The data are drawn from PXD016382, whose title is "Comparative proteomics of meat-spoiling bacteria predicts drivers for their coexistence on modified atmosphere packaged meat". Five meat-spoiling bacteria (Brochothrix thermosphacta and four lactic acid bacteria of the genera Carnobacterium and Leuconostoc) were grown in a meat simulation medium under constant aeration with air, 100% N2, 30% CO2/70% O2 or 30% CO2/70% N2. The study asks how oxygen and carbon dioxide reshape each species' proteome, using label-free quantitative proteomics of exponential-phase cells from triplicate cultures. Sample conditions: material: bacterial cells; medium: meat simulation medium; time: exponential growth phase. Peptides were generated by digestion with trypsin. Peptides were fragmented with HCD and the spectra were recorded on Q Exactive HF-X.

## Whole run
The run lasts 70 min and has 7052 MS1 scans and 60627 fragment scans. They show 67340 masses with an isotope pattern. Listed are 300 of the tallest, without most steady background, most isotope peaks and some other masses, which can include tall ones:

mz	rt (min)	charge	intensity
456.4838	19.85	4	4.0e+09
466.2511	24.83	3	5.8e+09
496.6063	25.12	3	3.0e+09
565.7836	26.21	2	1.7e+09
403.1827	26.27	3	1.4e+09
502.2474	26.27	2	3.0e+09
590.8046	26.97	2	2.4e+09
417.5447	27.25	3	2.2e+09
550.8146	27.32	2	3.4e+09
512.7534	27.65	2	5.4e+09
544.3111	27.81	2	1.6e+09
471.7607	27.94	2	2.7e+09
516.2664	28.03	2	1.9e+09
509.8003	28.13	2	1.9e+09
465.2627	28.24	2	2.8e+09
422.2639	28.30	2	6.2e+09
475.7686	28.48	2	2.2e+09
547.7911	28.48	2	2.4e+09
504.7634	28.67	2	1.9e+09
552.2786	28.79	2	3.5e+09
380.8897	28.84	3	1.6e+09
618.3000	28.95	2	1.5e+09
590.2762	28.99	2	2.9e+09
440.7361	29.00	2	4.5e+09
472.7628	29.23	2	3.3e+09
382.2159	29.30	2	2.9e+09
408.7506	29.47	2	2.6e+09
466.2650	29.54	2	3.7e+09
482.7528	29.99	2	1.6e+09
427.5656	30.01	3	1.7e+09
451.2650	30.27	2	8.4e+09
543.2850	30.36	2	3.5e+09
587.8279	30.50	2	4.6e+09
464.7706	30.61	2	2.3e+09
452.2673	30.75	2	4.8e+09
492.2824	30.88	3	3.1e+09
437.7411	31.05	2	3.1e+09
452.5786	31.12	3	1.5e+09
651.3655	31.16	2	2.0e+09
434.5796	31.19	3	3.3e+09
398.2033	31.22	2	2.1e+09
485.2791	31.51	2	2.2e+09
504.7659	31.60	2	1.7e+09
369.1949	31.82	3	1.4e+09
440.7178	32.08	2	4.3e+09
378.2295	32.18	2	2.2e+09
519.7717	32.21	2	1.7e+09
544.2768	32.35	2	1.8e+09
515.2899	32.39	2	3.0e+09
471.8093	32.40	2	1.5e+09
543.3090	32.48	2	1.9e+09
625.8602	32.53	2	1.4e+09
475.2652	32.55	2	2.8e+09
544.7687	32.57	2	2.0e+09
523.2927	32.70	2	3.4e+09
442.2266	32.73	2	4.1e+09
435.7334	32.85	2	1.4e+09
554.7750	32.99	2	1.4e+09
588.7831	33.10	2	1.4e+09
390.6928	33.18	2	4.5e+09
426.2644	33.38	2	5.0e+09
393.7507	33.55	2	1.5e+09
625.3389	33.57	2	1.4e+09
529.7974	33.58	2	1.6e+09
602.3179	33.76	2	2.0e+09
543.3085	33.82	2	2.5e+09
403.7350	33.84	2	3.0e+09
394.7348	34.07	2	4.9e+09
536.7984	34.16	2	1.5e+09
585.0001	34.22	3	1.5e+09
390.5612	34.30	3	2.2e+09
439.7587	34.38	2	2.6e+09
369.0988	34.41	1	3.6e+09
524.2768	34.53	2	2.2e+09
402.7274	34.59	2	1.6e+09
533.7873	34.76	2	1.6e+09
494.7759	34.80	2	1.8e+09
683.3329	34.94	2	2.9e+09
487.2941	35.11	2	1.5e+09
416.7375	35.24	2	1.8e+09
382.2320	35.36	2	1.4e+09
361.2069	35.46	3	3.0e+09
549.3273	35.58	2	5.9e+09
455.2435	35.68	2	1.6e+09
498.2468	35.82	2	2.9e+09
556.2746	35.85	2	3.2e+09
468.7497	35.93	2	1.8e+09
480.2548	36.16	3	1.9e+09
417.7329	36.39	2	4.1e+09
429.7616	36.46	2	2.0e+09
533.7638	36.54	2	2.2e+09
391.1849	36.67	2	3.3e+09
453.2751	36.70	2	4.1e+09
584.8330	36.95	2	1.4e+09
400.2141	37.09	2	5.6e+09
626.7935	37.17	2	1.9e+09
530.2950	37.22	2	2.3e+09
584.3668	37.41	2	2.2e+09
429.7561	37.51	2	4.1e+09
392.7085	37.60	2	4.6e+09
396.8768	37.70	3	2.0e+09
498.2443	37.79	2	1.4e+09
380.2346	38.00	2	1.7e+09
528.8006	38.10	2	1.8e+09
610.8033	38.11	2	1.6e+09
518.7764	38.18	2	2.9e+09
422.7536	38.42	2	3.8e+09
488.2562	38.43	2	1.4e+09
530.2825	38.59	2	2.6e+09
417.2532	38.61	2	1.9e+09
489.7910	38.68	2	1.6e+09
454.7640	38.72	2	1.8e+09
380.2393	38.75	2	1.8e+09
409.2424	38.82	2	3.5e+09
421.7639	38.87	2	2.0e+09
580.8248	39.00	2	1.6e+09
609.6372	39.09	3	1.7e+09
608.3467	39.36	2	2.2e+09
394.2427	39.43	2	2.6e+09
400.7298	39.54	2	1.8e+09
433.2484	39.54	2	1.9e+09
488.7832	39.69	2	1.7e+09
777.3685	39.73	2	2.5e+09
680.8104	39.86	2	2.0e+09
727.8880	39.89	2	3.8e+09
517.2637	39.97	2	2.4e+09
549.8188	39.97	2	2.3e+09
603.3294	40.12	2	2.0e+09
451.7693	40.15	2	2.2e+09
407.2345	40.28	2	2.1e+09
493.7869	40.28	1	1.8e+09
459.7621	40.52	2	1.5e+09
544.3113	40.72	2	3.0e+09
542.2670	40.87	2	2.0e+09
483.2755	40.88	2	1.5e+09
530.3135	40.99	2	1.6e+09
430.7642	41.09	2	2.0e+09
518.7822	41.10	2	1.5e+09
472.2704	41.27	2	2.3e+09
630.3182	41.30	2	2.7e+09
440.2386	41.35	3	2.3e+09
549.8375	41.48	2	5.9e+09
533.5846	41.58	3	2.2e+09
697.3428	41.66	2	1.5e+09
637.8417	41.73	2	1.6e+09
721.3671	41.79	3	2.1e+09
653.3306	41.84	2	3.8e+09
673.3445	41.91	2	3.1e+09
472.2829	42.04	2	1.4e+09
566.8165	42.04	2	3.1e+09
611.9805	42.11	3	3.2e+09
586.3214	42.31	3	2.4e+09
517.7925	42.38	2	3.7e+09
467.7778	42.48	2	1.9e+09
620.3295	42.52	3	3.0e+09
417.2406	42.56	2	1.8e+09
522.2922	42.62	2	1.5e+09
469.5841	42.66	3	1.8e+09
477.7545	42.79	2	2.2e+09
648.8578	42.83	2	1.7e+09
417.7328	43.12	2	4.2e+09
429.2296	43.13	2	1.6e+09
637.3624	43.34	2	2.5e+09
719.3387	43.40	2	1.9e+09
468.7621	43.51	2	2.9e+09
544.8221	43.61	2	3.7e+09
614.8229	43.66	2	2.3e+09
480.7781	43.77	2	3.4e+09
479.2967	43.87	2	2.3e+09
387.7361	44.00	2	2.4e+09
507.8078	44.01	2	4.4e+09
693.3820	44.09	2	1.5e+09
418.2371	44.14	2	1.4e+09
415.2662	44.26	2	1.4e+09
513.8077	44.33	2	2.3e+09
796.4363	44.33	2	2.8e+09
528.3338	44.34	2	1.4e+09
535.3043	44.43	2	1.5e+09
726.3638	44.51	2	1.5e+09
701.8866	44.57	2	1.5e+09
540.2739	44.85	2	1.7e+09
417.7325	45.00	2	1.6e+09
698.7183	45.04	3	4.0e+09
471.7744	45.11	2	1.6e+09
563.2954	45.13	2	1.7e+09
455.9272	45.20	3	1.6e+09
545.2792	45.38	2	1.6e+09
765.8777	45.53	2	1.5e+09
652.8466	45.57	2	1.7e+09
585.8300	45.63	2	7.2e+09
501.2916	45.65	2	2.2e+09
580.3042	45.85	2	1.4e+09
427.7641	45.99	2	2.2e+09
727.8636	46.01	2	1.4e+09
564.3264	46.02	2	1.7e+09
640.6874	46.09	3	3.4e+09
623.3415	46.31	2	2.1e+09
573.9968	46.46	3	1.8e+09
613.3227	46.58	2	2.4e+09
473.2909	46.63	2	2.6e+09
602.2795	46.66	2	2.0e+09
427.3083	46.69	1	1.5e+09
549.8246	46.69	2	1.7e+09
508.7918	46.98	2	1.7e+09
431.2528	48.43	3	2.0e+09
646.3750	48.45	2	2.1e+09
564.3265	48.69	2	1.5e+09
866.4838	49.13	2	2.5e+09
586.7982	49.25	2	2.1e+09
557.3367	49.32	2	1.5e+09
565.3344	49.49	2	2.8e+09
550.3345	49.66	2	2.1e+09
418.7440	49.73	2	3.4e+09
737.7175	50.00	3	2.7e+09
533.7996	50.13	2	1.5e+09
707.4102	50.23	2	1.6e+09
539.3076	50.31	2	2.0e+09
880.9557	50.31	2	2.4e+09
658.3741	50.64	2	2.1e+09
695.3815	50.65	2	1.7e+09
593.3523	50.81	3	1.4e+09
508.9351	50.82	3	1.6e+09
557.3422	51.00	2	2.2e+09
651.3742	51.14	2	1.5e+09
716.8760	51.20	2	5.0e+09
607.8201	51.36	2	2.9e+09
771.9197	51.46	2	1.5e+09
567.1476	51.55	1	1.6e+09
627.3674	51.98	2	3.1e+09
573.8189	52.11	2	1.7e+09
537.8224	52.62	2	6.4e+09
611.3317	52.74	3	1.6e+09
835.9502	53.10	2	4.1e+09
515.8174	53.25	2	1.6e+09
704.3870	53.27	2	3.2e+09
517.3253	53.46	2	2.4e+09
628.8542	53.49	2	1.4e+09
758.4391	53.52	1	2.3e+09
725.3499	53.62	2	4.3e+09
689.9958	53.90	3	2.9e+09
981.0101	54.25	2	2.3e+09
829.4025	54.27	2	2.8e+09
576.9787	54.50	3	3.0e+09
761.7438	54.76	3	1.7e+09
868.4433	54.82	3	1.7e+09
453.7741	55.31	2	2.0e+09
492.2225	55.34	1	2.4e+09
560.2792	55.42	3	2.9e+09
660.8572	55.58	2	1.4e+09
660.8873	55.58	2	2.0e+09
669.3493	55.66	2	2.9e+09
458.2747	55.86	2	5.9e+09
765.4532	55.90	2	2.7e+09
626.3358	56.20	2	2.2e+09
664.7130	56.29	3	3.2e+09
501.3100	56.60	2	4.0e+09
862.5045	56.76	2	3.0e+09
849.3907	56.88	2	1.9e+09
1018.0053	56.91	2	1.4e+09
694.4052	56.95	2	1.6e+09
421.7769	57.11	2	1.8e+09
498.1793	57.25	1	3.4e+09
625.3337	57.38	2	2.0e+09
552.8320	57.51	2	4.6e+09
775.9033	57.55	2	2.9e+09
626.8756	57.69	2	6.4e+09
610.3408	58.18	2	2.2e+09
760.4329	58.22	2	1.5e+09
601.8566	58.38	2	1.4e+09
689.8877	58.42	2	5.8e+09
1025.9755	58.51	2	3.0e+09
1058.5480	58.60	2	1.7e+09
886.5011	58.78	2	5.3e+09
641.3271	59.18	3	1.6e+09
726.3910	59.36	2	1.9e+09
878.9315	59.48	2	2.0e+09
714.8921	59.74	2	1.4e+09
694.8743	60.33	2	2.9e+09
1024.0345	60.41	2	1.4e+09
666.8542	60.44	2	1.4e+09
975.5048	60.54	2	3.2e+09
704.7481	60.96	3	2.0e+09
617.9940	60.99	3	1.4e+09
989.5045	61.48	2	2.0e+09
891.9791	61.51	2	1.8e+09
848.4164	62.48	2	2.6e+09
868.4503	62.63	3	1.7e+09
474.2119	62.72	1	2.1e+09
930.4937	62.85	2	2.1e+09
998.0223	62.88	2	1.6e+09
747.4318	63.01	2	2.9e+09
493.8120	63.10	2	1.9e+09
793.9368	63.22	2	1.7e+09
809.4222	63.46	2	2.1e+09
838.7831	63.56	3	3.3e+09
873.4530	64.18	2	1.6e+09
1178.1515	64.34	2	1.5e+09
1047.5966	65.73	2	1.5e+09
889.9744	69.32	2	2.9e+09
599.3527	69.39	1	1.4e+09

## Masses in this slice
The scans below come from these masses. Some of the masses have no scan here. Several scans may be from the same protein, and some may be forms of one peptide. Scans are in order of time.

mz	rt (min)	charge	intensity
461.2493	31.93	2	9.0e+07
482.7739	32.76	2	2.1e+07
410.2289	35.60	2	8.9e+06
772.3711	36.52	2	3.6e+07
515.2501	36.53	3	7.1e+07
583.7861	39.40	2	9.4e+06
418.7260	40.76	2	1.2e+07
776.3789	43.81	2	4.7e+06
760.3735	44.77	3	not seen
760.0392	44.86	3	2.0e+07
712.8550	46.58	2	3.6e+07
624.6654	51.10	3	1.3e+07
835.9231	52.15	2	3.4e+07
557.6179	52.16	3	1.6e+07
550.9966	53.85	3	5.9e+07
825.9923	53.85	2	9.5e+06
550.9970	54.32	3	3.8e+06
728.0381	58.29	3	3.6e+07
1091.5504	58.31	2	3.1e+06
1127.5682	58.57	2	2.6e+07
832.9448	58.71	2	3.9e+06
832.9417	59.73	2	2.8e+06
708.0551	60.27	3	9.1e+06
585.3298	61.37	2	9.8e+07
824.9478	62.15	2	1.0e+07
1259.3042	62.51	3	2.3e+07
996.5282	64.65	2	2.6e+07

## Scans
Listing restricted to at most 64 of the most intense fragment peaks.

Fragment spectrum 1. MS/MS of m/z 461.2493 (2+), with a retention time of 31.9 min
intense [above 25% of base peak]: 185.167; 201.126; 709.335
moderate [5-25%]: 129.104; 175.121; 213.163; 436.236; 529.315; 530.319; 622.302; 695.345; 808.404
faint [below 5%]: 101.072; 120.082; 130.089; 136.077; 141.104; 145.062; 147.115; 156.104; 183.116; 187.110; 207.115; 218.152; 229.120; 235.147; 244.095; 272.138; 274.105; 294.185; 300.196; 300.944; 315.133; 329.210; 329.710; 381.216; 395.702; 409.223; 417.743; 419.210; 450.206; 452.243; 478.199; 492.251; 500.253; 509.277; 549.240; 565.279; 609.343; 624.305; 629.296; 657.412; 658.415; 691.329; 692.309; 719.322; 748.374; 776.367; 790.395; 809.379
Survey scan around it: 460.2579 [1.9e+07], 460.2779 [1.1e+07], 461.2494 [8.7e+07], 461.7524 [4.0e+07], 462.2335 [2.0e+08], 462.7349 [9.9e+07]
Likeliest peptide: IVSGEFNR (very high)
From: Peptide chain release factor 3 (prfC, A0AB35FXF5)
Peaks accounted for: Imm-F 120.082 | int(SG) 145.062 | y1 175.121 | a2 185.167 | int(VS) 187.110 | b2 213.163 | y2-NH3 272.138 | int(SGE) 274.105 | b3 300.196 | y7-H2O 2+ 395.702 | y3-NH3 419.210 | y3 436.236 | p-H2O 2+ 452.243 | y4 565.279 | y5 622.302 | y6-H2O 691.329 | y6-NH3 692.309 | y6 709.335 | y7-H2O 790.395 | y7 808.404

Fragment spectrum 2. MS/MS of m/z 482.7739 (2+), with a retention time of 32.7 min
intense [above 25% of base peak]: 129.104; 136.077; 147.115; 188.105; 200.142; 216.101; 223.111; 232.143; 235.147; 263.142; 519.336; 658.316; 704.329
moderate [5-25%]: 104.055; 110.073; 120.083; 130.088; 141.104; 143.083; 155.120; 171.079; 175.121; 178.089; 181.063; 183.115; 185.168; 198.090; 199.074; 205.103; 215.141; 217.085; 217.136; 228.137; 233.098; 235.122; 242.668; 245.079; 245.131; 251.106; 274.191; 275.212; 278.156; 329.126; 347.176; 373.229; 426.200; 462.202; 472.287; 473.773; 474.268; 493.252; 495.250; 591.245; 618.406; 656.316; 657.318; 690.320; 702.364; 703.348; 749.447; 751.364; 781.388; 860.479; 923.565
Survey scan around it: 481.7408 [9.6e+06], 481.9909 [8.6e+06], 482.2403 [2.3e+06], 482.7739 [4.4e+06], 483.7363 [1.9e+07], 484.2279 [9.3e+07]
Likeliest peptide: NTMVPFKK (very high)
From: Peptide chain release factor 3 (prfC, A0AB35FXF5)
Peaks accounted for: Imm-M 104.055 | Imm-F 120.083 | y1-H2O 129.104 | y1-NH3 130.088 | y1 147.115 | a2 188.105 | b2-H2O 198.090 | b2-NH3 199.074 | b2 216.101 | y2 275.212 | int(PFK) 373.229 | p-H2O 2+ 473.773 | y4 519.336 | y5 618.406 | y6 749.447

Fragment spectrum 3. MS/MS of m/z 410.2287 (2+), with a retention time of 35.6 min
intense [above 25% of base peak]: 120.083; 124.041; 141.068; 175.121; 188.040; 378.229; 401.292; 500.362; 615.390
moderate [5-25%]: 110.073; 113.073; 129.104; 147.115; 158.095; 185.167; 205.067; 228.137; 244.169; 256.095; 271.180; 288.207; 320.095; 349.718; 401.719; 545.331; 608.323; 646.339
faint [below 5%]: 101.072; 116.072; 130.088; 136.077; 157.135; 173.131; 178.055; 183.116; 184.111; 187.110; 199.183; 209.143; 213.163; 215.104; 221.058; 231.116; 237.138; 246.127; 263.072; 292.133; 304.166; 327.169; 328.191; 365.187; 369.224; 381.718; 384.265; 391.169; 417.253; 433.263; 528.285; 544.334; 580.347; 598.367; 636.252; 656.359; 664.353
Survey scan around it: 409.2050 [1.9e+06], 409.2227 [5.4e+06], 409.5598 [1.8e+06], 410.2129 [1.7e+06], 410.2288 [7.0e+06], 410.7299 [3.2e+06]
Likeliest peptide: GM(+15.99)DVILR (very high)
From: Peptide chain release factor 3 (prfC, A0AB35FXF5)
Peaks accounted for: b2-CH4SO 141.068 | y1-NH3 158.095 | y1 175.121 | int(VI-CO) 185.167 | int(DV-CO) 187.110 | b2 205.067 | int(VI) 213.163 | int(DV) 215.104 | b3-CH4SO 256.095 | int(M(+15.99)D) 263.072 | y2-NH3 271.180 | y2 288.207 | b3 320.095 | int(DVI) 328.191 | y6-CH4SO 2+ 349.718 | p-CH4SO 2+ 378.229 | y6 2+ 381.718 | y3-NH3 384.265 | y3 401.292 | p-NH3 2+ 401.719 | y4 500.362 | y5-NH3 598.367 | y5 615.390

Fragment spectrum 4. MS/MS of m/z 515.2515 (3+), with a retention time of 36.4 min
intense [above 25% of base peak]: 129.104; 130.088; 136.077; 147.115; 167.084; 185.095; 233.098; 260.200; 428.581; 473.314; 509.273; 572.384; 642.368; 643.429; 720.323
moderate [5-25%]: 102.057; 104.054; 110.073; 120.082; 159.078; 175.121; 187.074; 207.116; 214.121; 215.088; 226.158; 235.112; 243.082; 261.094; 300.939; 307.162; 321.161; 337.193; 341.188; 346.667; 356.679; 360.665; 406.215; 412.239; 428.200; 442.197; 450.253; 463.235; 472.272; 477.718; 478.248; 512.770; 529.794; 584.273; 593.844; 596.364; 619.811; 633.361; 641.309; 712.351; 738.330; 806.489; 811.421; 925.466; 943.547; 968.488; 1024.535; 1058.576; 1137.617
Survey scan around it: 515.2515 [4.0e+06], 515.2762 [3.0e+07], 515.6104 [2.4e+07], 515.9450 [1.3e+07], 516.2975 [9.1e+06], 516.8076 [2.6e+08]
Likeliest peptide: DAGNAFDQEAIAHGK (high)
From: Peptide chain release factor 3 (prfC, A0AB35FXF5)
Peaks accounted for: Imm-E 102.057 | Imm-H 110.073 | Imm-F 120.082 | y1-H2O 129.104 | y1-NH3 130.088 | y1 147.115 | a2 159.078 | b2 187.074 | y4 412.239 | y6 596.364 | y9 968.488
Likely also present: EMPKDHYAVGGVLK, 3+, precursor 515.28. Ions: y2 260.200 | b2 261.094 | y5 473.314 | y6 572.384 | b6 738.330 | y8 806.489 | y9 943.547 | y10 1058.576

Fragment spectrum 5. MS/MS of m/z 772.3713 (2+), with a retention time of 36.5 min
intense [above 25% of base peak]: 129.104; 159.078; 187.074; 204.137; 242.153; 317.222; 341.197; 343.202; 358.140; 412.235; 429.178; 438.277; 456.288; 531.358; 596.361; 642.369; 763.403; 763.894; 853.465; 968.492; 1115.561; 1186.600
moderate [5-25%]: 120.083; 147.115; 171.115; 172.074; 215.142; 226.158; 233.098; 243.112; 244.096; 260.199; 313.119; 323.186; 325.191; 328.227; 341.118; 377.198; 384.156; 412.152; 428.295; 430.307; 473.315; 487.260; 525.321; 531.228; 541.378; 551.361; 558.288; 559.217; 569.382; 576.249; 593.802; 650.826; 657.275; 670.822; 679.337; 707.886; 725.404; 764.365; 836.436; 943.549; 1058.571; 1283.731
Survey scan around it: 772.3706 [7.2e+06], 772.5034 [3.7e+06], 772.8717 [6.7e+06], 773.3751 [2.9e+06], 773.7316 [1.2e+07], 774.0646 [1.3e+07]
The same neutral mass as scan 4, in a different charge state and at about the same time. The peaks in common include scan 4's b2, y1, y4, y6 and y9.
Likeliest peptide: DAGNAFDQEAIAHGK (very high)
From: Peptide chain release factor 3 (prfC, A0AB35FXF5)
Peaks accounted for: Imm-F 120.083 | y1-H2O 129.104 | y1 147.115 | a2 159.078 | int(GN) 172.074 | b2 187.074 | y2 204.137 | int(AGN) 243.112 | b3 244.096 | y3-H2O 323.186 | y3 341.197 | b4 358.140 | b5-NH3 412.152 | y4 412.235 | b5 429.178 | y5 525.321 | y10 2+ 558.288 | b6-NH3 559.217 | b6 576.249 | y11 2+ 593.802 | y6 596.361 | y12 2+ 650.826 | y13-NH3 2+ 670.822 | y13 2+ 679.337 | y7 725.404 | y8-NH3 836.436 | y8 853.465 | y9 968.492 | y10 1115.561 | y11 1186.600

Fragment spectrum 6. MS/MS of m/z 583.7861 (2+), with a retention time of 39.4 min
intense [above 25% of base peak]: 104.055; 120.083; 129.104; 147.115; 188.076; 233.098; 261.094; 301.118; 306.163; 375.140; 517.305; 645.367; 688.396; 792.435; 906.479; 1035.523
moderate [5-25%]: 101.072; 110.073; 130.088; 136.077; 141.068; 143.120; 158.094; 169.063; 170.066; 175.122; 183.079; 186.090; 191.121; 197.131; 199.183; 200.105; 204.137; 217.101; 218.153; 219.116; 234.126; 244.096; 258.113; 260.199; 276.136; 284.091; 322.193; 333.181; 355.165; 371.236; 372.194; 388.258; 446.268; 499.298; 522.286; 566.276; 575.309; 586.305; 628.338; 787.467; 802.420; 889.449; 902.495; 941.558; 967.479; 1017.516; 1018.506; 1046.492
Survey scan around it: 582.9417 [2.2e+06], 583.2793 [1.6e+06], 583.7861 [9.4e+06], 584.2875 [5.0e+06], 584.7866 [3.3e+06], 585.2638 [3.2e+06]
Likeliest peptide: MENFQEQLK (very high)
From: Peptide chain release factor 3 (prfC, A0AB35FXF5)
Peaks accounted for: Imm-Q 101.072 | Imm-M 104.055 | Imm-F 120.083 | y1-H2O 129.104 | y1-NH3 130.088 | y1 147.115 | a2 233.098 | int(EN) 244.096 | int(QE) 258.113 | y2 260.199 | b2 261.094 | int(FQ) 276.136 | y3-NH3 371.236 | b3 375.140 | y3 388.258 | y4-H2O 499.298 | y4 517.305 | y5-NH3 628.338 | y5 645.367 | y6 792.435 | y7-NH3 889.449 | y7 906.479 | y8-H2O 1017.516 | y8-NH3 1018.506 | y8 1035.523

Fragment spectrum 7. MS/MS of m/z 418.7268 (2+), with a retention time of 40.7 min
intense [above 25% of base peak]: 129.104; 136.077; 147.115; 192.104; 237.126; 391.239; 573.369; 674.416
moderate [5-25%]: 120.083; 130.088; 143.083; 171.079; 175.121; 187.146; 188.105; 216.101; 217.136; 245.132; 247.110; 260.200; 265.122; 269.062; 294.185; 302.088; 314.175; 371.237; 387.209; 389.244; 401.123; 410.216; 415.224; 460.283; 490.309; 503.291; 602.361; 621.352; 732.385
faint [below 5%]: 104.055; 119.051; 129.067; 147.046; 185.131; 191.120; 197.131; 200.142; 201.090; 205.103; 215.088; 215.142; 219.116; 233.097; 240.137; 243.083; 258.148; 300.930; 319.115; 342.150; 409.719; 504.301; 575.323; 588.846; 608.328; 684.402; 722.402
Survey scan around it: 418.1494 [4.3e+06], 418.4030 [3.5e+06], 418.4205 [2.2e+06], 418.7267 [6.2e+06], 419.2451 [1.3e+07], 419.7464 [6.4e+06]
Against scan 2, this peptide measures about 128.09 Da lighter. Recurring here: that scan's b2 and y1. Moved by the same mass: scan 2's y4 to 391.239 (y3 here), y5 to 490.309 (y4 here), y6 to 621.352 (y5 here).
Likeliest peptide: NTMVPFK (very high)
From: Peptide chain release factor 3 (prfC, A0AB35FXF5)
Peaks accounted for: Imm-M 104.055 | Imm-F 120.083 | y1-H2O 129.104 | y1-NH3 130.088 | y1 147.115 | a2 188.105 | b2 216.101 | y2 294.185 | y3 391.239 | p-H2O 2+ 409.719 | p-NH3 2+ 410.216 | y4 490.309 | y5 621.352 | y6 722.402

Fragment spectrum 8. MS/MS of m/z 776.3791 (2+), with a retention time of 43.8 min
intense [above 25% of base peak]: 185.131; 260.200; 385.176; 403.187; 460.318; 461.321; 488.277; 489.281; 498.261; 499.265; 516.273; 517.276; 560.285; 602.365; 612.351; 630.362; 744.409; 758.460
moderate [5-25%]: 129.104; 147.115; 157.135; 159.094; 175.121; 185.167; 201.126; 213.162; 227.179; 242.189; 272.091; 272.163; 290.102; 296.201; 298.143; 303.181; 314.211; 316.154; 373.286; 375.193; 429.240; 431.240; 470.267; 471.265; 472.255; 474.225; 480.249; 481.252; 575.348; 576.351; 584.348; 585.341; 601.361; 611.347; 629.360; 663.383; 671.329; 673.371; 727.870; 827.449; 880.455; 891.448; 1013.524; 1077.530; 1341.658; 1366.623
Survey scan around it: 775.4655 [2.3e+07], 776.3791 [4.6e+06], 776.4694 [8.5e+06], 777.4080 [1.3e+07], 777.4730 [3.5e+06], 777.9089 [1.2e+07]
Likeliest peptide: LASSDWM(+15.99)AIEQQR picked at isotope +1 (very high)
From: Peptide chain release factor 3 (prfC, A0AB35FXF5)
Peaks accounted for: a2 157.135 | Imm-W 159.094 | y1 175.121 | b2 185.131 | b3 272.163 | y2 303.181 | y3 431.240 | b5 474.225 | y4 560.285 | y5 673.371 | y6 744.409 | y7-CH4SO 827.449 | y7 891.448 | y8-CH4SO 1013.524 | y8 1077.530 | y11 1366.623

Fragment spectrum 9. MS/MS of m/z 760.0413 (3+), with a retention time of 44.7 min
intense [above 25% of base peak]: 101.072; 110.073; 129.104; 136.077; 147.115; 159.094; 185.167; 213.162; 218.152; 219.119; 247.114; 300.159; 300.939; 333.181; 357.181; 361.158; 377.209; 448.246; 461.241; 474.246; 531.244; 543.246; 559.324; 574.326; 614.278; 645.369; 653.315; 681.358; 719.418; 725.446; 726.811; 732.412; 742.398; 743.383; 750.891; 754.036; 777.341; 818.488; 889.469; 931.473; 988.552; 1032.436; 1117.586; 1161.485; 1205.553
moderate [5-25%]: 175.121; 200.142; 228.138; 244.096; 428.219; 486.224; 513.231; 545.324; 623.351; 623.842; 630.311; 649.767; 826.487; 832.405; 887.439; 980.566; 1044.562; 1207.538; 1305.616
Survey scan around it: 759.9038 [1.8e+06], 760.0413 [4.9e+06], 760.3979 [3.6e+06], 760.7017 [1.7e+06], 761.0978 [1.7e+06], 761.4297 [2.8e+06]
Likeliest peptide: RINILDTPGHEDFSEDTYR (high)
From: Peptide chain release factor 3 (prfC, A0AB35FXF5)
Peaks accounted for: Imm-H 110.073 | Imm-Y 136.077 | y1 175.121 | b10 2+ 559.324 | b11 2+ 623.842 | y10 2+ 649.767 | b12 2+ 681.358 | b6 725.446 | y12 2+ 726.811 | p-H2O 3+ 754.036 | y13 2+ 777.341 | b7 826.487 | b9 980.566 | y8 1032.436 | y9 1161.485

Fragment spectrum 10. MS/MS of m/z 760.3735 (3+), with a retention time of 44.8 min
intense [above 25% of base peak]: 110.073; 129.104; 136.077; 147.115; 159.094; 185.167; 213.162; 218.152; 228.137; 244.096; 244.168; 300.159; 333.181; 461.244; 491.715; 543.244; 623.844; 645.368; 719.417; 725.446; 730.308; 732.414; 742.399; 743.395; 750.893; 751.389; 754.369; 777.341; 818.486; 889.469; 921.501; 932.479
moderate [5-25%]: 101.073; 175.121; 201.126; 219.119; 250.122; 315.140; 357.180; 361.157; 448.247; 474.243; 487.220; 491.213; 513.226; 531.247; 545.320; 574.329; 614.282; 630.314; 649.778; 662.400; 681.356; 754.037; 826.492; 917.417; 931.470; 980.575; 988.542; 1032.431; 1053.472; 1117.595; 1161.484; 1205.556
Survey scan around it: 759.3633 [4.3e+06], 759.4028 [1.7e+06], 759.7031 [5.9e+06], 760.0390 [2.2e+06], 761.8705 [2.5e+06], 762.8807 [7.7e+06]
Likeliest peptide: RINILDTPGHEDFSEDTYR picked at isotope +1 (high)
From: Peptide chain release factor 3 (prfC, A0AB35FXF5)
Peaks accounted for: Imm-H 110.073 | Imm-Y 136.077 | y1 175.121 | b11 2+ 623.844 | y10 2+ 649.778 | b12 2+ 681.356 | b6 725.446 | p-H2O 3+ 754.037 | p-NH3 3+ 754.369 | y13 2+ 777.341 | b7 826.492 | y7 917.417 | b9 980.575 | y8 1032.431 | y9 1161.484

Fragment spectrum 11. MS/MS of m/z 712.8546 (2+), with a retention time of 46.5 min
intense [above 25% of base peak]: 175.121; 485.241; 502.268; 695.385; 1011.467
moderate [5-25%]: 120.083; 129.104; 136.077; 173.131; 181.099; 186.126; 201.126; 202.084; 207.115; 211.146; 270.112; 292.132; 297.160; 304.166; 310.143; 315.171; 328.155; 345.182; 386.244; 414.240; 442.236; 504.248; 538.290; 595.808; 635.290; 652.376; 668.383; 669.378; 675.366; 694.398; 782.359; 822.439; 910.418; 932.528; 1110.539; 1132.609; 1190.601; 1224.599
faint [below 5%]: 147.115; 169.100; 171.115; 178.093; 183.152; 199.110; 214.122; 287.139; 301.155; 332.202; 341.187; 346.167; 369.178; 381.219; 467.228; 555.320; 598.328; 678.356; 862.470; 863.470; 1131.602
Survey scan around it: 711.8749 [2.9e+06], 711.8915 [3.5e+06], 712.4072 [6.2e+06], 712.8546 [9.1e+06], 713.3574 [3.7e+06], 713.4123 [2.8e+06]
Likeliest peptide: LSNVTQFMAEER (very high)
From: Peptide chain release factor 3 (prfC, A0AB35FXF5)
Peaks accounted for: Imm-F 120.083 | a2 173.131 | y1 175.121 | b2 201.126 | y2-NH3 287.139 | b3-H2O 297.160 | int(SNV) 301.155 | y2 304.166 | b3 315.171 | a4 386.244 | b4 414.240 | y4 504.248 | y5 635.290 | y6 782.359 | y7 910.418 | y8 1011.467 | y9 1110.539

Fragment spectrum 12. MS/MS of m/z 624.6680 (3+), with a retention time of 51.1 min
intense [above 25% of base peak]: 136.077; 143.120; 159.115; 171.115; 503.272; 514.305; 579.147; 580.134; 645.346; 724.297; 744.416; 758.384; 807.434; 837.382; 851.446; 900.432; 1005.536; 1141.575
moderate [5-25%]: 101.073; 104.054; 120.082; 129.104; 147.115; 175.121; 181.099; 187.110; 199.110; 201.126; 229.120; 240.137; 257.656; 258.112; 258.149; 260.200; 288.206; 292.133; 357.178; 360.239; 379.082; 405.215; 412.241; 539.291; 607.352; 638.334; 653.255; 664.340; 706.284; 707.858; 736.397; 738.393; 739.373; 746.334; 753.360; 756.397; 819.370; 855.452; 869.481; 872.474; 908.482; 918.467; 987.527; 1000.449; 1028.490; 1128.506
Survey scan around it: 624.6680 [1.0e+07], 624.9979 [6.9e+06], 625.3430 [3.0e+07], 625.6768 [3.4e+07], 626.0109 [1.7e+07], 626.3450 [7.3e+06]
Likeliest peptide: GISVTSSVLQFDYDGKR (high)
From: Peptide chain release factor 3 (prfC, A0AB35FXF5)
Peaks accounted for: Imm-Q 101.073 | Imm-F 120.082 | Imm-Y 136.077 | a2 143.120 | b2 171.115 | y1 175.121 | b3-H2O 240.137 | b3 258.149 | y3 360.239 | y5 638.334 | y11 2+ 664.340 | y12 2+ 707.858 | y6 753.360 | y13 2+ 758.384 | y7 900.432 | y8 1028.490 | y9 1141.575

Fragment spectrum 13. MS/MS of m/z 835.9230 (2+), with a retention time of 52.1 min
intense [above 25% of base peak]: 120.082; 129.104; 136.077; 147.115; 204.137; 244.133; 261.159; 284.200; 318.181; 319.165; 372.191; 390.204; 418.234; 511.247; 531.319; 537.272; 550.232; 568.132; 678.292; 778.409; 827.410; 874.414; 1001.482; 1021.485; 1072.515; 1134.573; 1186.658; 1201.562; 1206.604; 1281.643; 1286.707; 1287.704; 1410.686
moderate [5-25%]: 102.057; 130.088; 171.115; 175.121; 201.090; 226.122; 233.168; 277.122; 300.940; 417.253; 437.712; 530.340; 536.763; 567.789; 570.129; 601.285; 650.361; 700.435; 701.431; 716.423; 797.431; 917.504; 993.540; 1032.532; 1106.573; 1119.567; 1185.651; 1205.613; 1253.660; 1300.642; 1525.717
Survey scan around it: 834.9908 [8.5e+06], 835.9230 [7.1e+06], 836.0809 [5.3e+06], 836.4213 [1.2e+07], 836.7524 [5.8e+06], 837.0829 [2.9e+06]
Likeliest peptide: DRYDQPVFLFENK (very high)
From: Peptide chain release factor 3 (prfC, A0AB35FXF5)
Peaks accounted for: Imm-E 102.057 | Imm-F 120.082 | y1-H2O 129.104 | y1-NH3 130.088 | Imm-Y 136.077 | y1 147.115 | int(QP) 226.122 | y2-NH3 244.133 | y2 261.159 | int(FE) 277.122 | y3-H2O 372.191 | y3 390.204 | b7 2+ 437.712 | b8 2+ 511.247 | y4 537.272 | b4 550.232 | b9 2+ 567.789 | y5 650.361 | b5 678.292 | y12 2+ 778.409 | y6 797.431 | p-NH3 2+ 827.410 | b7 874.414 | b8 1021.485 | a9 1106.573 | b9 1134.573 | b10 1281.643 | b11 1410.686

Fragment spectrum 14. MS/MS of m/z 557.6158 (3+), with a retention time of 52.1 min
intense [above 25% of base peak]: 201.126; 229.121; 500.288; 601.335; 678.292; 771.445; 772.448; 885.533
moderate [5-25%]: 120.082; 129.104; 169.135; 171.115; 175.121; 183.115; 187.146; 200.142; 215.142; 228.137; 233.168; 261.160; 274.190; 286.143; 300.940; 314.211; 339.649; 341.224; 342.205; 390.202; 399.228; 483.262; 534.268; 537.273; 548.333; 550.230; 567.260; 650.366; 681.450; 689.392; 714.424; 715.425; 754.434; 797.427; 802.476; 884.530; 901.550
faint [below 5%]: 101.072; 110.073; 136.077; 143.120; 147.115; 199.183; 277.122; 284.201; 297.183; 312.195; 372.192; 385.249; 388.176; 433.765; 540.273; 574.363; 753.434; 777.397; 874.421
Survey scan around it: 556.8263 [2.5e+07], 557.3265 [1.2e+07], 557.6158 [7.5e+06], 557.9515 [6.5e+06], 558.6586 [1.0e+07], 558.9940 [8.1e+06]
The same neutral mass as scan 13, at another charge and at about the same time. The peaks in common include scan 13's b5, b7, y1, y2, y3, y4, y5 and y6.
Likeliest peptide: DRYDQPVFLFENK (very high)
From: Peptide chain release factor 3 (prfC, A0AB35FXF5)
Peaks accounted for: Imm-Q 101.072 | Imm-F 120.082 | y1-H2O 129.104 | Imm-Y 136.077 | y1 147.115 | y2 261.160 | b5 2+ 339.649 | y3-H2O 372.192 | b6 2+ 388.176 | y3 390.202 | y4 537.273 | b4 550.230 | y5 650.366 | b5 678.292 | y6 797.427 | b7 874.421
Likely also present: DLIGLTPEVR, 2+, precursor 556.83. Ions: y1 175.121 | b2 229.121 | y2 274.190 | b3 342.205 | b4 399.228 | y4 500.288 | y5 601.335 | y6 714.424 | y7 771.445 | y8 884.530

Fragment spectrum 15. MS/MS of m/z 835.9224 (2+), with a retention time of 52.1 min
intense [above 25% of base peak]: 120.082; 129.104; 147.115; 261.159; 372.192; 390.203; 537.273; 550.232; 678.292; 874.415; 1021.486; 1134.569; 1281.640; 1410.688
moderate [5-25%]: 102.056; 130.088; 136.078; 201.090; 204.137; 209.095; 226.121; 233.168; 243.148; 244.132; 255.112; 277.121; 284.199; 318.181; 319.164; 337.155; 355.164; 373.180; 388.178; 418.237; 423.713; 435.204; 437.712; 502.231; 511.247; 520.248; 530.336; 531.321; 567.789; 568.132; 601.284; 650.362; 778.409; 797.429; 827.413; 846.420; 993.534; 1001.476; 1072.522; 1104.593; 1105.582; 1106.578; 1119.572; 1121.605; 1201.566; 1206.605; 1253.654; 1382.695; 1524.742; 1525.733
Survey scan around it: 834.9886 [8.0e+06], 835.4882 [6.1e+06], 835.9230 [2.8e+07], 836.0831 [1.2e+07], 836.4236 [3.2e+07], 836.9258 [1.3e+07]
Same precursor as scan 13 and at about the same time. Recurring here: that scan's b11, y1, y2, y3, y4, y5, y6 and y12 2+.
Likeliest peptide: DRYDQPVFLFENK (very high)
From: Peptide chain release factor 3 (prfC, A0AB35FXF5)
Peaks accounted for: Imm-E 102.056 | Imm-F 120.082 | y1-H2O 129.104 | y1-NH3 130.088 | Imm-Y 136.078 | y1 147.115 | int(QP) 226.121 | y2-H2O 243.148 | y2-NH3 244.132 | b2-NH3 255.112 | y2 261.159 | int(FE) 277.121 | y3-H2O 372.192 | y3-NH3 373.180 | b6 2+ 388.178 | y3 390.203 | b3 435.204 | b7 2+ 437.712 | b8 2+ 511.247 | y4-NH3 520.248 | y4 537.273 | b4 550.232 | b9 2+ 567.789 | y5 650.362 | b5 678.292 | y12 2+ 778.409 | y6 797.429 | p-NH3 2+ 827.413 | a7 846.420 | b7 874.415 | b8 1021.486 | y9-NH3 1104.593 | a9 1106.578 | y9 1121.605 | b9 1134.569 | a10 1253.654 | b10 1281.640 | a11 1382.695 | b11 1410.688 | b12 1524.742 | b12 isotope 1525.733

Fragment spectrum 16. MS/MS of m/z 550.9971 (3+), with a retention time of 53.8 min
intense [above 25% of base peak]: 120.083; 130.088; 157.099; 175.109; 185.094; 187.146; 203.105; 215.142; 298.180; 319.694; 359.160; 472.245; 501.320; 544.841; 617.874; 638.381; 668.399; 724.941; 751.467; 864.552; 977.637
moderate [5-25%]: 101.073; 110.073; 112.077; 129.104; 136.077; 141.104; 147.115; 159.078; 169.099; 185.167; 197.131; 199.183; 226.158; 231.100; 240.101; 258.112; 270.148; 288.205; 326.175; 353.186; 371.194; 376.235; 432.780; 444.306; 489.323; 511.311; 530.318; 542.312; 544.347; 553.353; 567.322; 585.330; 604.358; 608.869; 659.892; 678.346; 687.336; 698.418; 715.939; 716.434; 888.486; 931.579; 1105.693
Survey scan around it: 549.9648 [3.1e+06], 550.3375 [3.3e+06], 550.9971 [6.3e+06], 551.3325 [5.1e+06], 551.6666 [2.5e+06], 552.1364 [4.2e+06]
Likeliest peptide: TTLTEQLLLHGGVIR (very high)
From: Peptide chain release factor 3 (prfC, A0AB35FXF5)
Peaks accounted for: Imm-Q 101.073 | Imm-H 110.073 | int(GV-CO) 129.104 | int(GV) 157.099 | a2 175.109 | b2-H2O 185.094 | int(TL-CO) 187.146 | int(TL-H2O) 197.131 | b2 203.105 | int(TL) 215.142 | int(TE) 231.100 | int(EQ-H2O) 240.101 | int(EQ) 258.112 | y2 288.205 | b3-H2O 298.180 | y6 2+ 319.694 | int(EQL-H2O) 353.186 | int(TEQ) 359.160 | int(EQL) 371.194 | y7 2+ 376.235 | y8 2+ 432.780 | int(LTEQ) 472.245 | y9 2+ 489.323 | y5 501.320 | y10-NH3 2+ 544.841 | y10 2+ 553.353 | b10-NH3 2+ 567.322 | y11-H2O 2+ 608.869 | y11 2+ 617.874 | y6 638.381 | y12 2+ 668.399 | y13-H2O 2+ 715.939 | y13-NH3 2+ 716.434 | y13 2+ 724.941 | y7 751.467 | y8 864.552 | y9 977.637 | y10 1105.693

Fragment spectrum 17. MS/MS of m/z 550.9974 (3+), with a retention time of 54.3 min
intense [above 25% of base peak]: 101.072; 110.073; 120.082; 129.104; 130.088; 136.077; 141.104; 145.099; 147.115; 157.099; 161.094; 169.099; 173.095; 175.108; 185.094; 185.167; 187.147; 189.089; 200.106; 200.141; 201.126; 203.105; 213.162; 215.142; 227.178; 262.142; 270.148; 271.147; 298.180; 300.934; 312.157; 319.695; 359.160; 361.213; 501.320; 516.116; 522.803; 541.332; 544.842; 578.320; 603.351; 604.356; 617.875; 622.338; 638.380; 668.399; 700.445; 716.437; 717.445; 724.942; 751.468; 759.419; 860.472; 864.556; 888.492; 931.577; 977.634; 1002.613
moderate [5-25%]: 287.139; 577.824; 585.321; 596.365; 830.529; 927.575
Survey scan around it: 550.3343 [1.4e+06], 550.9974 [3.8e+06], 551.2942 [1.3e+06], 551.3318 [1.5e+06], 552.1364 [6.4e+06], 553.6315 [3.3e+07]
The same precursor as scan 16. Shared peaks include that scan's y6, y6 2+, y7, y8, y9, y11 2+, y12 2+ and y13 2+.
Likeliest peptide: TTLTEQLLLHGGVIR (very high)
From: Peptide chain release factor 3 (prfC, A0AB35FXF5)
Peaks accounted for: Imm-Q 101.072 | Imm-H 110.073 | a2 175.108 | b2-H2O 185.094 | b2 203.105 | b3-H2O 298.180 | y6 2+ 319.695 | int(TEQ) 359.160 | y5 501.320 | y10-NH3 2+ 544.842 | y11 2+ 617.875 | y6 638.380 | y12 2+ 668.399 | y13 2+ 724.942 | y7 751.468 | y8 864.556 | y9 977.634

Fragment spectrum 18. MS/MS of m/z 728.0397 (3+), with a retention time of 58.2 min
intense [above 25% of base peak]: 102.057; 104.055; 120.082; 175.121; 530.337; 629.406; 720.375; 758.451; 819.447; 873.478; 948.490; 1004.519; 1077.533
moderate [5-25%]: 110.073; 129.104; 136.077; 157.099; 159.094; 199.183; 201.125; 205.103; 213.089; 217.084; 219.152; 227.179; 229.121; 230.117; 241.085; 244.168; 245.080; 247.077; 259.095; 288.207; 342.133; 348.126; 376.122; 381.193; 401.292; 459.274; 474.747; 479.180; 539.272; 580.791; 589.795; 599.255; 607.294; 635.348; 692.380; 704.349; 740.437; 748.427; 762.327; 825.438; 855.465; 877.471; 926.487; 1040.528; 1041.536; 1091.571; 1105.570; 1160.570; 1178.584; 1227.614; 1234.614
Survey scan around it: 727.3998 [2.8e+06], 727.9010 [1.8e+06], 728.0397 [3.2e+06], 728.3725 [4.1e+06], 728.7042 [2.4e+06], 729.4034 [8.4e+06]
Likeliest peptide: ATAHPEIVEETMDEVELLR (very high)
From: Peptide chain release factor 3 (prfC, A0AB35FXF5)
Peaks accounted for: Imm-E 102.057 | Imm-M 104.055 | Imm-H 110.073 | y1 175.121 | int(LL-CO) 199.183 | int(VE-CO) 201.125 | int(DE-CO) 217.084 | int(LL) 227.179 | int(VE) 229.121 | int(EE-H2O) 241.085 | int(DE) 245.080 | int(MD) 247.077 | int(EE) 259.095 | y2 288.207 | int(TMD) 348.126 | int(MDE) 376.122 | b4 381.193 | y3 401.292 | b9 2+ 474.747 | y4 530.337 | b10 2+ 539.272 | b11-H2O 2+ 580.791 | b11 2+ 589.795 | b6 607.294 | y5 629.406 | a7 692.380 | b7 720.375 | y6-H2O 740.437 | y6 758.451 | b8 819.447 | y7-H2O 855.465 | y7 873.478 | b9 948.490 | y8 1004.519 | b10 1077.533 | y9 1105.570 | b11-H2O 1160.570 | b11 1178.584 | y10 1234.614

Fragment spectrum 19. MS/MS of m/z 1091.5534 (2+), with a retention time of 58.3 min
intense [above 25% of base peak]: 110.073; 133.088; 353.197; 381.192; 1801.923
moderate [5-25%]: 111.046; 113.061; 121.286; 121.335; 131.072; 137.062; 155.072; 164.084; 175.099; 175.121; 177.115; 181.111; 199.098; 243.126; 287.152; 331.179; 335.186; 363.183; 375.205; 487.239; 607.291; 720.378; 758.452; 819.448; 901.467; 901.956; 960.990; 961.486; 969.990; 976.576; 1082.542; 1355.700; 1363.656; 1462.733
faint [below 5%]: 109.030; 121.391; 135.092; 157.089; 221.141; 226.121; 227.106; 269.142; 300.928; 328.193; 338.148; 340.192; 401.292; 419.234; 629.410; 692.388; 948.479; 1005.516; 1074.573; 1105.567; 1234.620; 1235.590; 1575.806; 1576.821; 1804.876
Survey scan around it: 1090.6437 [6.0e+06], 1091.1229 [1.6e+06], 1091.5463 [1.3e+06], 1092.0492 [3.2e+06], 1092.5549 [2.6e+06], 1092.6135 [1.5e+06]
The same neutral mass as scan 18, at another charge and at about the same time. Shared peaks include scan 18's b8, b9, y1, y3, y5, y6, y9 and y10.
Likeliest peptide: ATAHPEIVEETMDEVELLR (very high)
From: Peptide chain release factor 3 (prfC, A0AB35FXF5)
Peaks accounted for: Imm-H 110.073 | y1 175.121 | b3-H2O 226.121 | int(PEI) 340.192 | a4 353.197 | b4-H2O 363.183 | b4 381.192 | y3 401.292 | b6 607.291 | y5 629.410 | b7 720.378 | y6 758.452 | b8 819.448 | y15 2+ 901.467 | b9 948.479 | y16-H2O 2+ 960.990 | y16-NH3 2+ 961.486 | y16 2+ 969.990 | y17 2+ 1005.516 | p-H2O 2+ 1082.542 | y9 1105.567 | y10 1234.620 | y11 1363.656 | y12 1462.733 | y13 1575.806 | y13 isotope 1576.821 | y15 1801.923

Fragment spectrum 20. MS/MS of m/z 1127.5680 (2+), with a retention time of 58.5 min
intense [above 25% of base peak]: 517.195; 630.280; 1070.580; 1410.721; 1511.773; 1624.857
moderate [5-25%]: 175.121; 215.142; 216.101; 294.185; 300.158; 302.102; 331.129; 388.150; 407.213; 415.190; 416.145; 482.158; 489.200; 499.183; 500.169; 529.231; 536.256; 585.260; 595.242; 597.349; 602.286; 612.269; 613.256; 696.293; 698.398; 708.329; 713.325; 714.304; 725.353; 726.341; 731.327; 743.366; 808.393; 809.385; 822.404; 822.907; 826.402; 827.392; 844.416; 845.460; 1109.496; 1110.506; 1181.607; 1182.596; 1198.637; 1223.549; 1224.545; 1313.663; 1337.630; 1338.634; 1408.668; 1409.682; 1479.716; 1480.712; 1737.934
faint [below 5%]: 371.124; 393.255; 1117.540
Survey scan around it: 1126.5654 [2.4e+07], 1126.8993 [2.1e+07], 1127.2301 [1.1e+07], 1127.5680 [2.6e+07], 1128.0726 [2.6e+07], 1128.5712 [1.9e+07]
Likeliest peptide: TNDGEIITPDQPQFTGFVFK (very high)
From: Peptide chain release factor 3 (prfC, A0AB35FXF5)
Peaks accounted for: int(IT) 215.142 | b2 216.101 | y2 294.185 | int(GEI) 300.158 | int(DGE) 302.102 | b3 331.129 | b4-NH3 371.124 | b4 388.150 | y3 393.255 | int(DGEI) 415.190 | int(NDGE) 416.145 | a5 489.200 | b5-H2O 499.183 | b5-NH3 500.169 | b5 517.195 | y5 597.349 | a6 602.286 | b6-H2O 612.269 | b6-NH3 613.256 | b6 630.280 | y6 698.398 | b7-H2O 725.353 | b7-NH3 726.341 | b7 743.366 | b8-H2O 826.402 | b8-NH3 827.392 | b8 844.416 | y7 845.460 | y9 1070.580 | y10-NH3 1181.607 | y10 1198.637 | y11 1313.663 | b13 1409.682 | y12 1410.721 | y13 1511.773 | y14 1624.857 | y15 1737.934

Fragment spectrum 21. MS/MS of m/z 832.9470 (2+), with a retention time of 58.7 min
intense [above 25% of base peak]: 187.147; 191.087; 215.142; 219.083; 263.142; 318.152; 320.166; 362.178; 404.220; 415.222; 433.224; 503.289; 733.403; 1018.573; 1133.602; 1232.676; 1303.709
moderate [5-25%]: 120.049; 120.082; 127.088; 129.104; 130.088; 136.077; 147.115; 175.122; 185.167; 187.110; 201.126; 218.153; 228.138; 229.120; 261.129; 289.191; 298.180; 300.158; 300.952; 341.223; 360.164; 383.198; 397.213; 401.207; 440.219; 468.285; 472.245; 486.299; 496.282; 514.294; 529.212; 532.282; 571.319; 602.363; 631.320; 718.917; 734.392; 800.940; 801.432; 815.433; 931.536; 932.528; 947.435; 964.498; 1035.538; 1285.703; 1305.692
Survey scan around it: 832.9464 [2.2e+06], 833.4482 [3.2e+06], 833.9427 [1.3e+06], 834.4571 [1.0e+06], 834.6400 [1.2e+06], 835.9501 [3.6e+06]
Likeliest peptide: TLM(+15.99)AVDSVVMVVDAAK (very high)
From: Peptide chain release factor 3 (prfC, A0AB35FXF5)
Peaks accounted for: y1-H2O 129.104 | y1-NH3 130.088 | y1 147.115 | int(SV) 187.110 | a2 187.147 | int(M(+15.99)A-CO) 191.087 | y2-NH3 201.126 | b2 215.142 | y2 218.153 | int(M(+15.99)A) 219.083 | int(LM(+15.99)) 261.129 | y3 289.191 | b3-CH4SO 298.180 | int(M(+15.99)AV) 318.152 | b3 362.178 | int(VDSV) 401.207 | y4 404.220 | b5-CH4SO 468.285 | y5 503.289 | b5 532.282 | y6 602.363 | y7 733.403 | p-CH4SO 2+ 800.940 | y9 931.536 | y10 1018.573 | y11 1133.602 | y12 1232.676 | y13-H2O 1285.703 | y13 1303.709

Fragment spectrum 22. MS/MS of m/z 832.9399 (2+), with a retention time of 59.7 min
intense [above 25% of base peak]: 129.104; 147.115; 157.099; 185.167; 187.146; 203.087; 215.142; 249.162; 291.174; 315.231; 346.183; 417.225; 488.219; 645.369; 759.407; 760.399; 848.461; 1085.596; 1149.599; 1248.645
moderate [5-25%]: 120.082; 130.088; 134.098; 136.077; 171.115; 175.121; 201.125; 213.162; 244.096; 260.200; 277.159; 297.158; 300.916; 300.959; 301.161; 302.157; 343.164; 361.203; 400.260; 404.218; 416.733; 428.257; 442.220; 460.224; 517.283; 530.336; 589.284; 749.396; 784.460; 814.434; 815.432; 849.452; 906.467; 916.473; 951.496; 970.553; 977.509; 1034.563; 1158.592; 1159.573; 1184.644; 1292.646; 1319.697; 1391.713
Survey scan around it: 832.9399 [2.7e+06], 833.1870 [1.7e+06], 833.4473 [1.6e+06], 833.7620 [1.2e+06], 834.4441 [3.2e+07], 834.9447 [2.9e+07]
Same precursor as scan 21. A modification may sit on another residue here, which would move the fragments between the two sites. The peaks in common include scan 21's b2, y1 and y4.
Likeliest peptide: TLMAVDSVVM(+15.99)VVDAAK (high)
From: Peptide chain release factor 3 (prfC, A0AB35FXF5)
Peaks accounted for: y1-H2O 129.104 | y1-NH3 130.088 | y1 147.115 | a2 187.146 | y2-NH3 201.125 | b2 215.142 | int(MAV) 302.157 | b3 346.183 | y4 404.218 | b4 417.225 | y7 749.396 | y8-CH4SO 784.460 | y8 848.461 | b9 916.473 | y10 1034.563 | y11-CH4SO 1085.596 | y11 1149.599 | y12 1248.645 | y13 1319.697

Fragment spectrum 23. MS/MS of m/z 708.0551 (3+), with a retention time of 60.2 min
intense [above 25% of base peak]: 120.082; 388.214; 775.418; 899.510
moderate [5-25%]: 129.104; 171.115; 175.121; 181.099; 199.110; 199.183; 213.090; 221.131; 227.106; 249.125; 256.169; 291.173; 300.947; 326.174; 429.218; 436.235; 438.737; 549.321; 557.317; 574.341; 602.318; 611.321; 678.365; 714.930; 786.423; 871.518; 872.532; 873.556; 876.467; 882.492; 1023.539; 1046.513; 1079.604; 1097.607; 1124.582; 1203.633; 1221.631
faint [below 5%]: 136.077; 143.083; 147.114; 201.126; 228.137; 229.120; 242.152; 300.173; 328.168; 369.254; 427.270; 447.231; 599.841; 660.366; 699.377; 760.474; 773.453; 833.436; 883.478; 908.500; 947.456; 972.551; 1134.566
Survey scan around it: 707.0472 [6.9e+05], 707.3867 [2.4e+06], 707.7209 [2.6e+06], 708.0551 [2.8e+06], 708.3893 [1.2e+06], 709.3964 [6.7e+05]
Likeliest peptide: KAVQFPDLPTFTPELFNR picked at isotope +2 (very high)
From: Peptide chain release factor 3 (prfC, A0AB35FXF5)
Peaks accounted for: Imm-F 120.082 | int(AV) 171.115 | y1 175.121 | int(PT-H2O) 181.099 | int(PT) 199.110 | int(DL-CO) 201.126 | int(PD) 213.090 | int(TF-CO) 221.131 | int(PE) 227.106 | int(VQ) 228.137 | int(DL) 229.120 | int(TF) 249.125 | int(PDL) 326.174 | y6 2+ 388.214 | b4 427.270 | y3 436.235 | y7 2+ 438.737 | int(PTFT) 447.231 | y4 549.321 | b5-NH3 557.317 | b5 574.341 | y10-H2O 2+ 602.318 | y10 2+ 611.321 | y5 678.365 | y6 775.418 | b7 786.423 | a8 871.518 | y7 876.467 | b8 899.510 | y8 1023.539 | b10-H2O 1079.604 | b10 1097.607 | y9 1124.582 | y10-H2O 1203.633 | y10 1221.631

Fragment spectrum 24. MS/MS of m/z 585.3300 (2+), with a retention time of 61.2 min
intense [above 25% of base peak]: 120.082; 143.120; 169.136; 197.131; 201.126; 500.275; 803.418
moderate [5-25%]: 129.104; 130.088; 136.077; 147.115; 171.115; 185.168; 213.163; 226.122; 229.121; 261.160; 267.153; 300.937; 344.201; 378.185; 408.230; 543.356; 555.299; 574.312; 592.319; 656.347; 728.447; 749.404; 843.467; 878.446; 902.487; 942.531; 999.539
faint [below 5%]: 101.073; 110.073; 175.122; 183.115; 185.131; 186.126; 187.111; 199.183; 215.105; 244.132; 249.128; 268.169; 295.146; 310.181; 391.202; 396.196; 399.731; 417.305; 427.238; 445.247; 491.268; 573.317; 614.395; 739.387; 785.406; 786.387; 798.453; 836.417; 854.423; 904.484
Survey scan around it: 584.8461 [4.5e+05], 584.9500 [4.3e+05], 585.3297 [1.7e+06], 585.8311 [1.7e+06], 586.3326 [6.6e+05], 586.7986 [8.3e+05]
Likeliest peptide: GIPVFTFFNK (very high)
From: Peptide chain release factor 3 (prfC, A0AB35FXF5)
Peaks accounted for: Imm-F 120.082 | y1-H2O 129.104 | y1-NH3 130.088 | a2 143.120 | y1 147.115 | int(PV-CO) 169.136 | b2 171.115 | int(PV) 197.131 | y2-NH3 244.132 | int(FT) 249.128 | y2 261.160 | int(FF-CO) 267.153 | b3 268.169 | int(FF) 295.146 | int(PVF) 344.201 | int(FTF-H2O) 378.185 | y3-NH3 391.202 | int(FTF) 396.196 | y3 408.230 | int(PVFT) 445.247 | y8-H2O 2+ 491.268 | y8 2+ 500.275 | y4 555.299 | int(PVFTF) 592.319 | y5 656.347 | int(PVFTFF) 739.387 | y6-H2O 785.406 | y6-NH3 786.387 | y6 803.418 | y7 902.487 | y8 999.539

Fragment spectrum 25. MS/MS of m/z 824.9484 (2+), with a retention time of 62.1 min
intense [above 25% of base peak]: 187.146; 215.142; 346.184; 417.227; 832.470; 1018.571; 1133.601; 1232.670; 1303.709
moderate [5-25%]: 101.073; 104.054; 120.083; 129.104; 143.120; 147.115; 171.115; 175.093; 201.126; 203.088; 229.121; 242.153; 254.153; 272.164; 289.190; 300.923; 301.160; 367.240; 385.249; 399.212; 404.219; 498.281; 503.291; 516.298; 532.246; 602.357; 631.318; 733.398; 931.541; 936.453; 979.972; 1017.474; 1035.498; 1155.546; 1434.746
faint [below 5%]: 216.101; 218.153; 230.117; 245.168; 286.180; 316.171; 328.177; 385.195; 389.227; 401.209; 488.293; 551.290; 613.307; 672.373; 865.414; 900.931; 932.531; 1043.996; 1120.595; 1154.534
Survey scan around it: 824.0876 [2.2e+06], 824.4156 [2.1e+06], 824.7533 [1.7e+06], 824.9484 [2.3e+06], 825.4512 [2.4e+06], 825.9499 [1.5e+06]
Relative to scan 22, this peptide measures about 15.98 Da lighter. The peaks in common include that scan's b2, b3, y1 and y4. Shifted by that mass: scan 22's y7 to 733.398, y8 to 832.470, y10 to 1018.571, y11 to 1133.601, y12 to 1232.670.
Likeliest peptide: TLMAVDSVVMVVDAAK (very high)
From: Peptide chain release factor 3 (prfC, A0AB35FXF5)
Peaks accounted for: Imm-M 104.054 | y1-H2O 129.104 | int(AV-CO) 143.120 | y1 147.115 | int(AV) 171.115 | int(MA-CO) 175.093 | a2 187.146 | y2-NH3 201.126 | int(MA) 203.088 | b2 215.142 | y2 218.153 | y3-NH3 272.164 | int(SVV) 286.180 | y3 289.190 | int(LMA) 316.171 | b3-H2O 328.177 | b3 346.184 | b4-H2O 399.212 | int(VDSV) 401.209 | y4 404.219 | b5-H2O 498.281 | y5 503.291 | y6 602.357 | b6-H2O 613.307 | b6 631.318 | y7 733.398 | y8 832.470 | y9 931.541 | y10 1018.571 | y11 1133.601 | y12 1232.670 | y13 1303.709 | y14 1434.746

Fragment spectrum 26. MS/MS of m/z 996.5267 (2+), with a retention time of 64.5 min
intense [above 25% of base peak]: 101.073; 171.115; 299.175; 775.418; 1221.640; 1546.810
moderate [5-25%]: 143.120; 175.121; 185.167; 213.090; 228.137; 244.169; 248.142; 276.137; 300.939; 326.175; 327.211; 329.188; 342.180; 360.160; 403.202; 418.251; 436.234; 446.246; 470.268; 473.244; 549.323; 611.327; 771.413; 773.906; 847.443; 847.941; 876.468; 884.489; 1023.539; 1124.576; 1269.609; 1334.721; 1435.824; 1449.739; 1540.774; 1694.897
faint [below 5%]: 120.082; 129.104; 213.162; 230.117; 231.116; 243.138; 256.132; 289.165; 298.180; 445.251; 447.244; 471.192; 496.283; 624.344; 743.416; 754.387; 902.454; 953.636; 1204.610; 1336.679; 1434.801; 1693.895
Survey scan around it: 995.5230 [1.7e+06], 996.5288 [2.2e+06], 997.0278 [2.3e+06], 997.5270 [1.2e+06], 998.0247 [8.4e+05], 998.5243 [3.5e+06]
Likeliest peptide: AVQFPDLPTFTPELFNR (very high)
From: Peptide chain release factor 3 (prfC, A0AB35FXF5)
Peaks accounted for: Imm-Q 101.073 | Imm-F 120.082 | a2 143.120 | b2 171.115 | y1 175.121 | int(PD) 213.090 | int(VQ) 228.137 | int(EL) 243.138 | int(QF-CO) 248.142 | int(QF) 276.137 | y2 289.165 | b3 299.175 | int(PDL) 326.175 | int(FPD) 360.160 | a4 418.251 | y3 436.234 | b4 446.246 | int(FPDL) 473.244 | y4 549.323 | y10 2+ 611.327 | a7 743.416 | b7-NH3 754.387 | b7 771.413 | y13 2+ 773.906 | y6 775.418 | y14 2+ 847.443 | y14 2+ isotope 847.941 | y7 876.468 | y8 1023.539 | y9 1124.576 | y10-NH3 1204.610 | y10 1221.640 | y11 1334.721 | y13 1546.810

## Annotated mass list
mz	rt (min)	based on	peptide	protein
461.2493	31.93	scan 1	IVSGEFNR	prfC
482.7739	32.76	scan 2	NTMVPFKK	prfC
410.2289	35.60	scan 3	GM(+15.99)DVILR	prfC
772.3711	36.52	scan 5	DAGNAFDQEAIAHGK	prfC
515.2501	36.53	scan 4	DAGNAFDQEAIAHGK	prfC
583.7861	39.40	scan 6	MENFQEQLK	prfC
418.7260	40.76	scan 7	NTMVPFK	prfC
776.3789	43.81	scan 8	LASSDWM(+15.99)AIEQQR picked at isotope +1	prfC
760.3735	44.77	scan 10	RINILDTPGHEDFSEDTYR picked at isotope +1	prfC
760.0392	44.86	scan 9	RINILDTPGHEDFSEDTYR	prfC
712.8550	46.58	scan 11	LSNVTQFMAEER	prfC
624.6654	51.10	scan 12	GISVTSSVLQFDYDGKR	prfC
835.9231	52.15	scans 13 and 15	DRYDQPVFLFENK	prfC
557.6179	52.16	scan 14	DRYDQPVFLFENK	prfC
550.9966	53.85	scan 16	TTLTEQLLLHGGVIR	prfC
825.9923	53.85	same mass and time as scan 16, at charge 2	TTLTEQLLLHGGVIR	prfC
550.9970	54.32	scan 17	TTLTEQLLLHGGVIR	prfC
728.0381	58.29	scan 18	ATAHPEIVEETMDEVELLR	prfC
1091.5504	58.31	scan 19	ATAHPEIVEETMDEVELLR	prfC
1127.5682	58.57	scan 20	TNDGEIITPDQPQFTGFVFK	prfC
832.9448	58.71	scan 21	TLM(+15.99)AVDSVVMVVDAAK	prfC
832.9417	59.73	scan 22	TLMAVDSVVM(+15.99)VVDAAK	prfC
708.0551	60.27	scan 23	KAVQFPDLPTFTPELFNR picked at isotope +2	prfC
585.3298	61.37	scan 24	GIPVFTFFNK	prfC
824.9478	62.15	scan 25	TLMAVDSVVMVVDAAK	prfC
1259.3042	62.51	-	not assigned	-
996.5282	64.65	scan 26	AVQFPDLPTFTPELFNR	prfC

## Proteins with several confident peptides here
- Scans 1, 2, 3, 4, 5, 6, 7, 8, 9, 10, 11, 12, 13, 14, 15, 16, 17, 18, 19, 20, 21, 22, 23, 24, 25 and 26: 18 peptides of Peptide chain release factor 3 (prfC, A0AB35FXF5). These scans cover residues 1-9, 25-39, 52-115, 132-141, 186-227, 261-280, 298-312, 320-331, 362-379 and 472-484 of its 503 residues.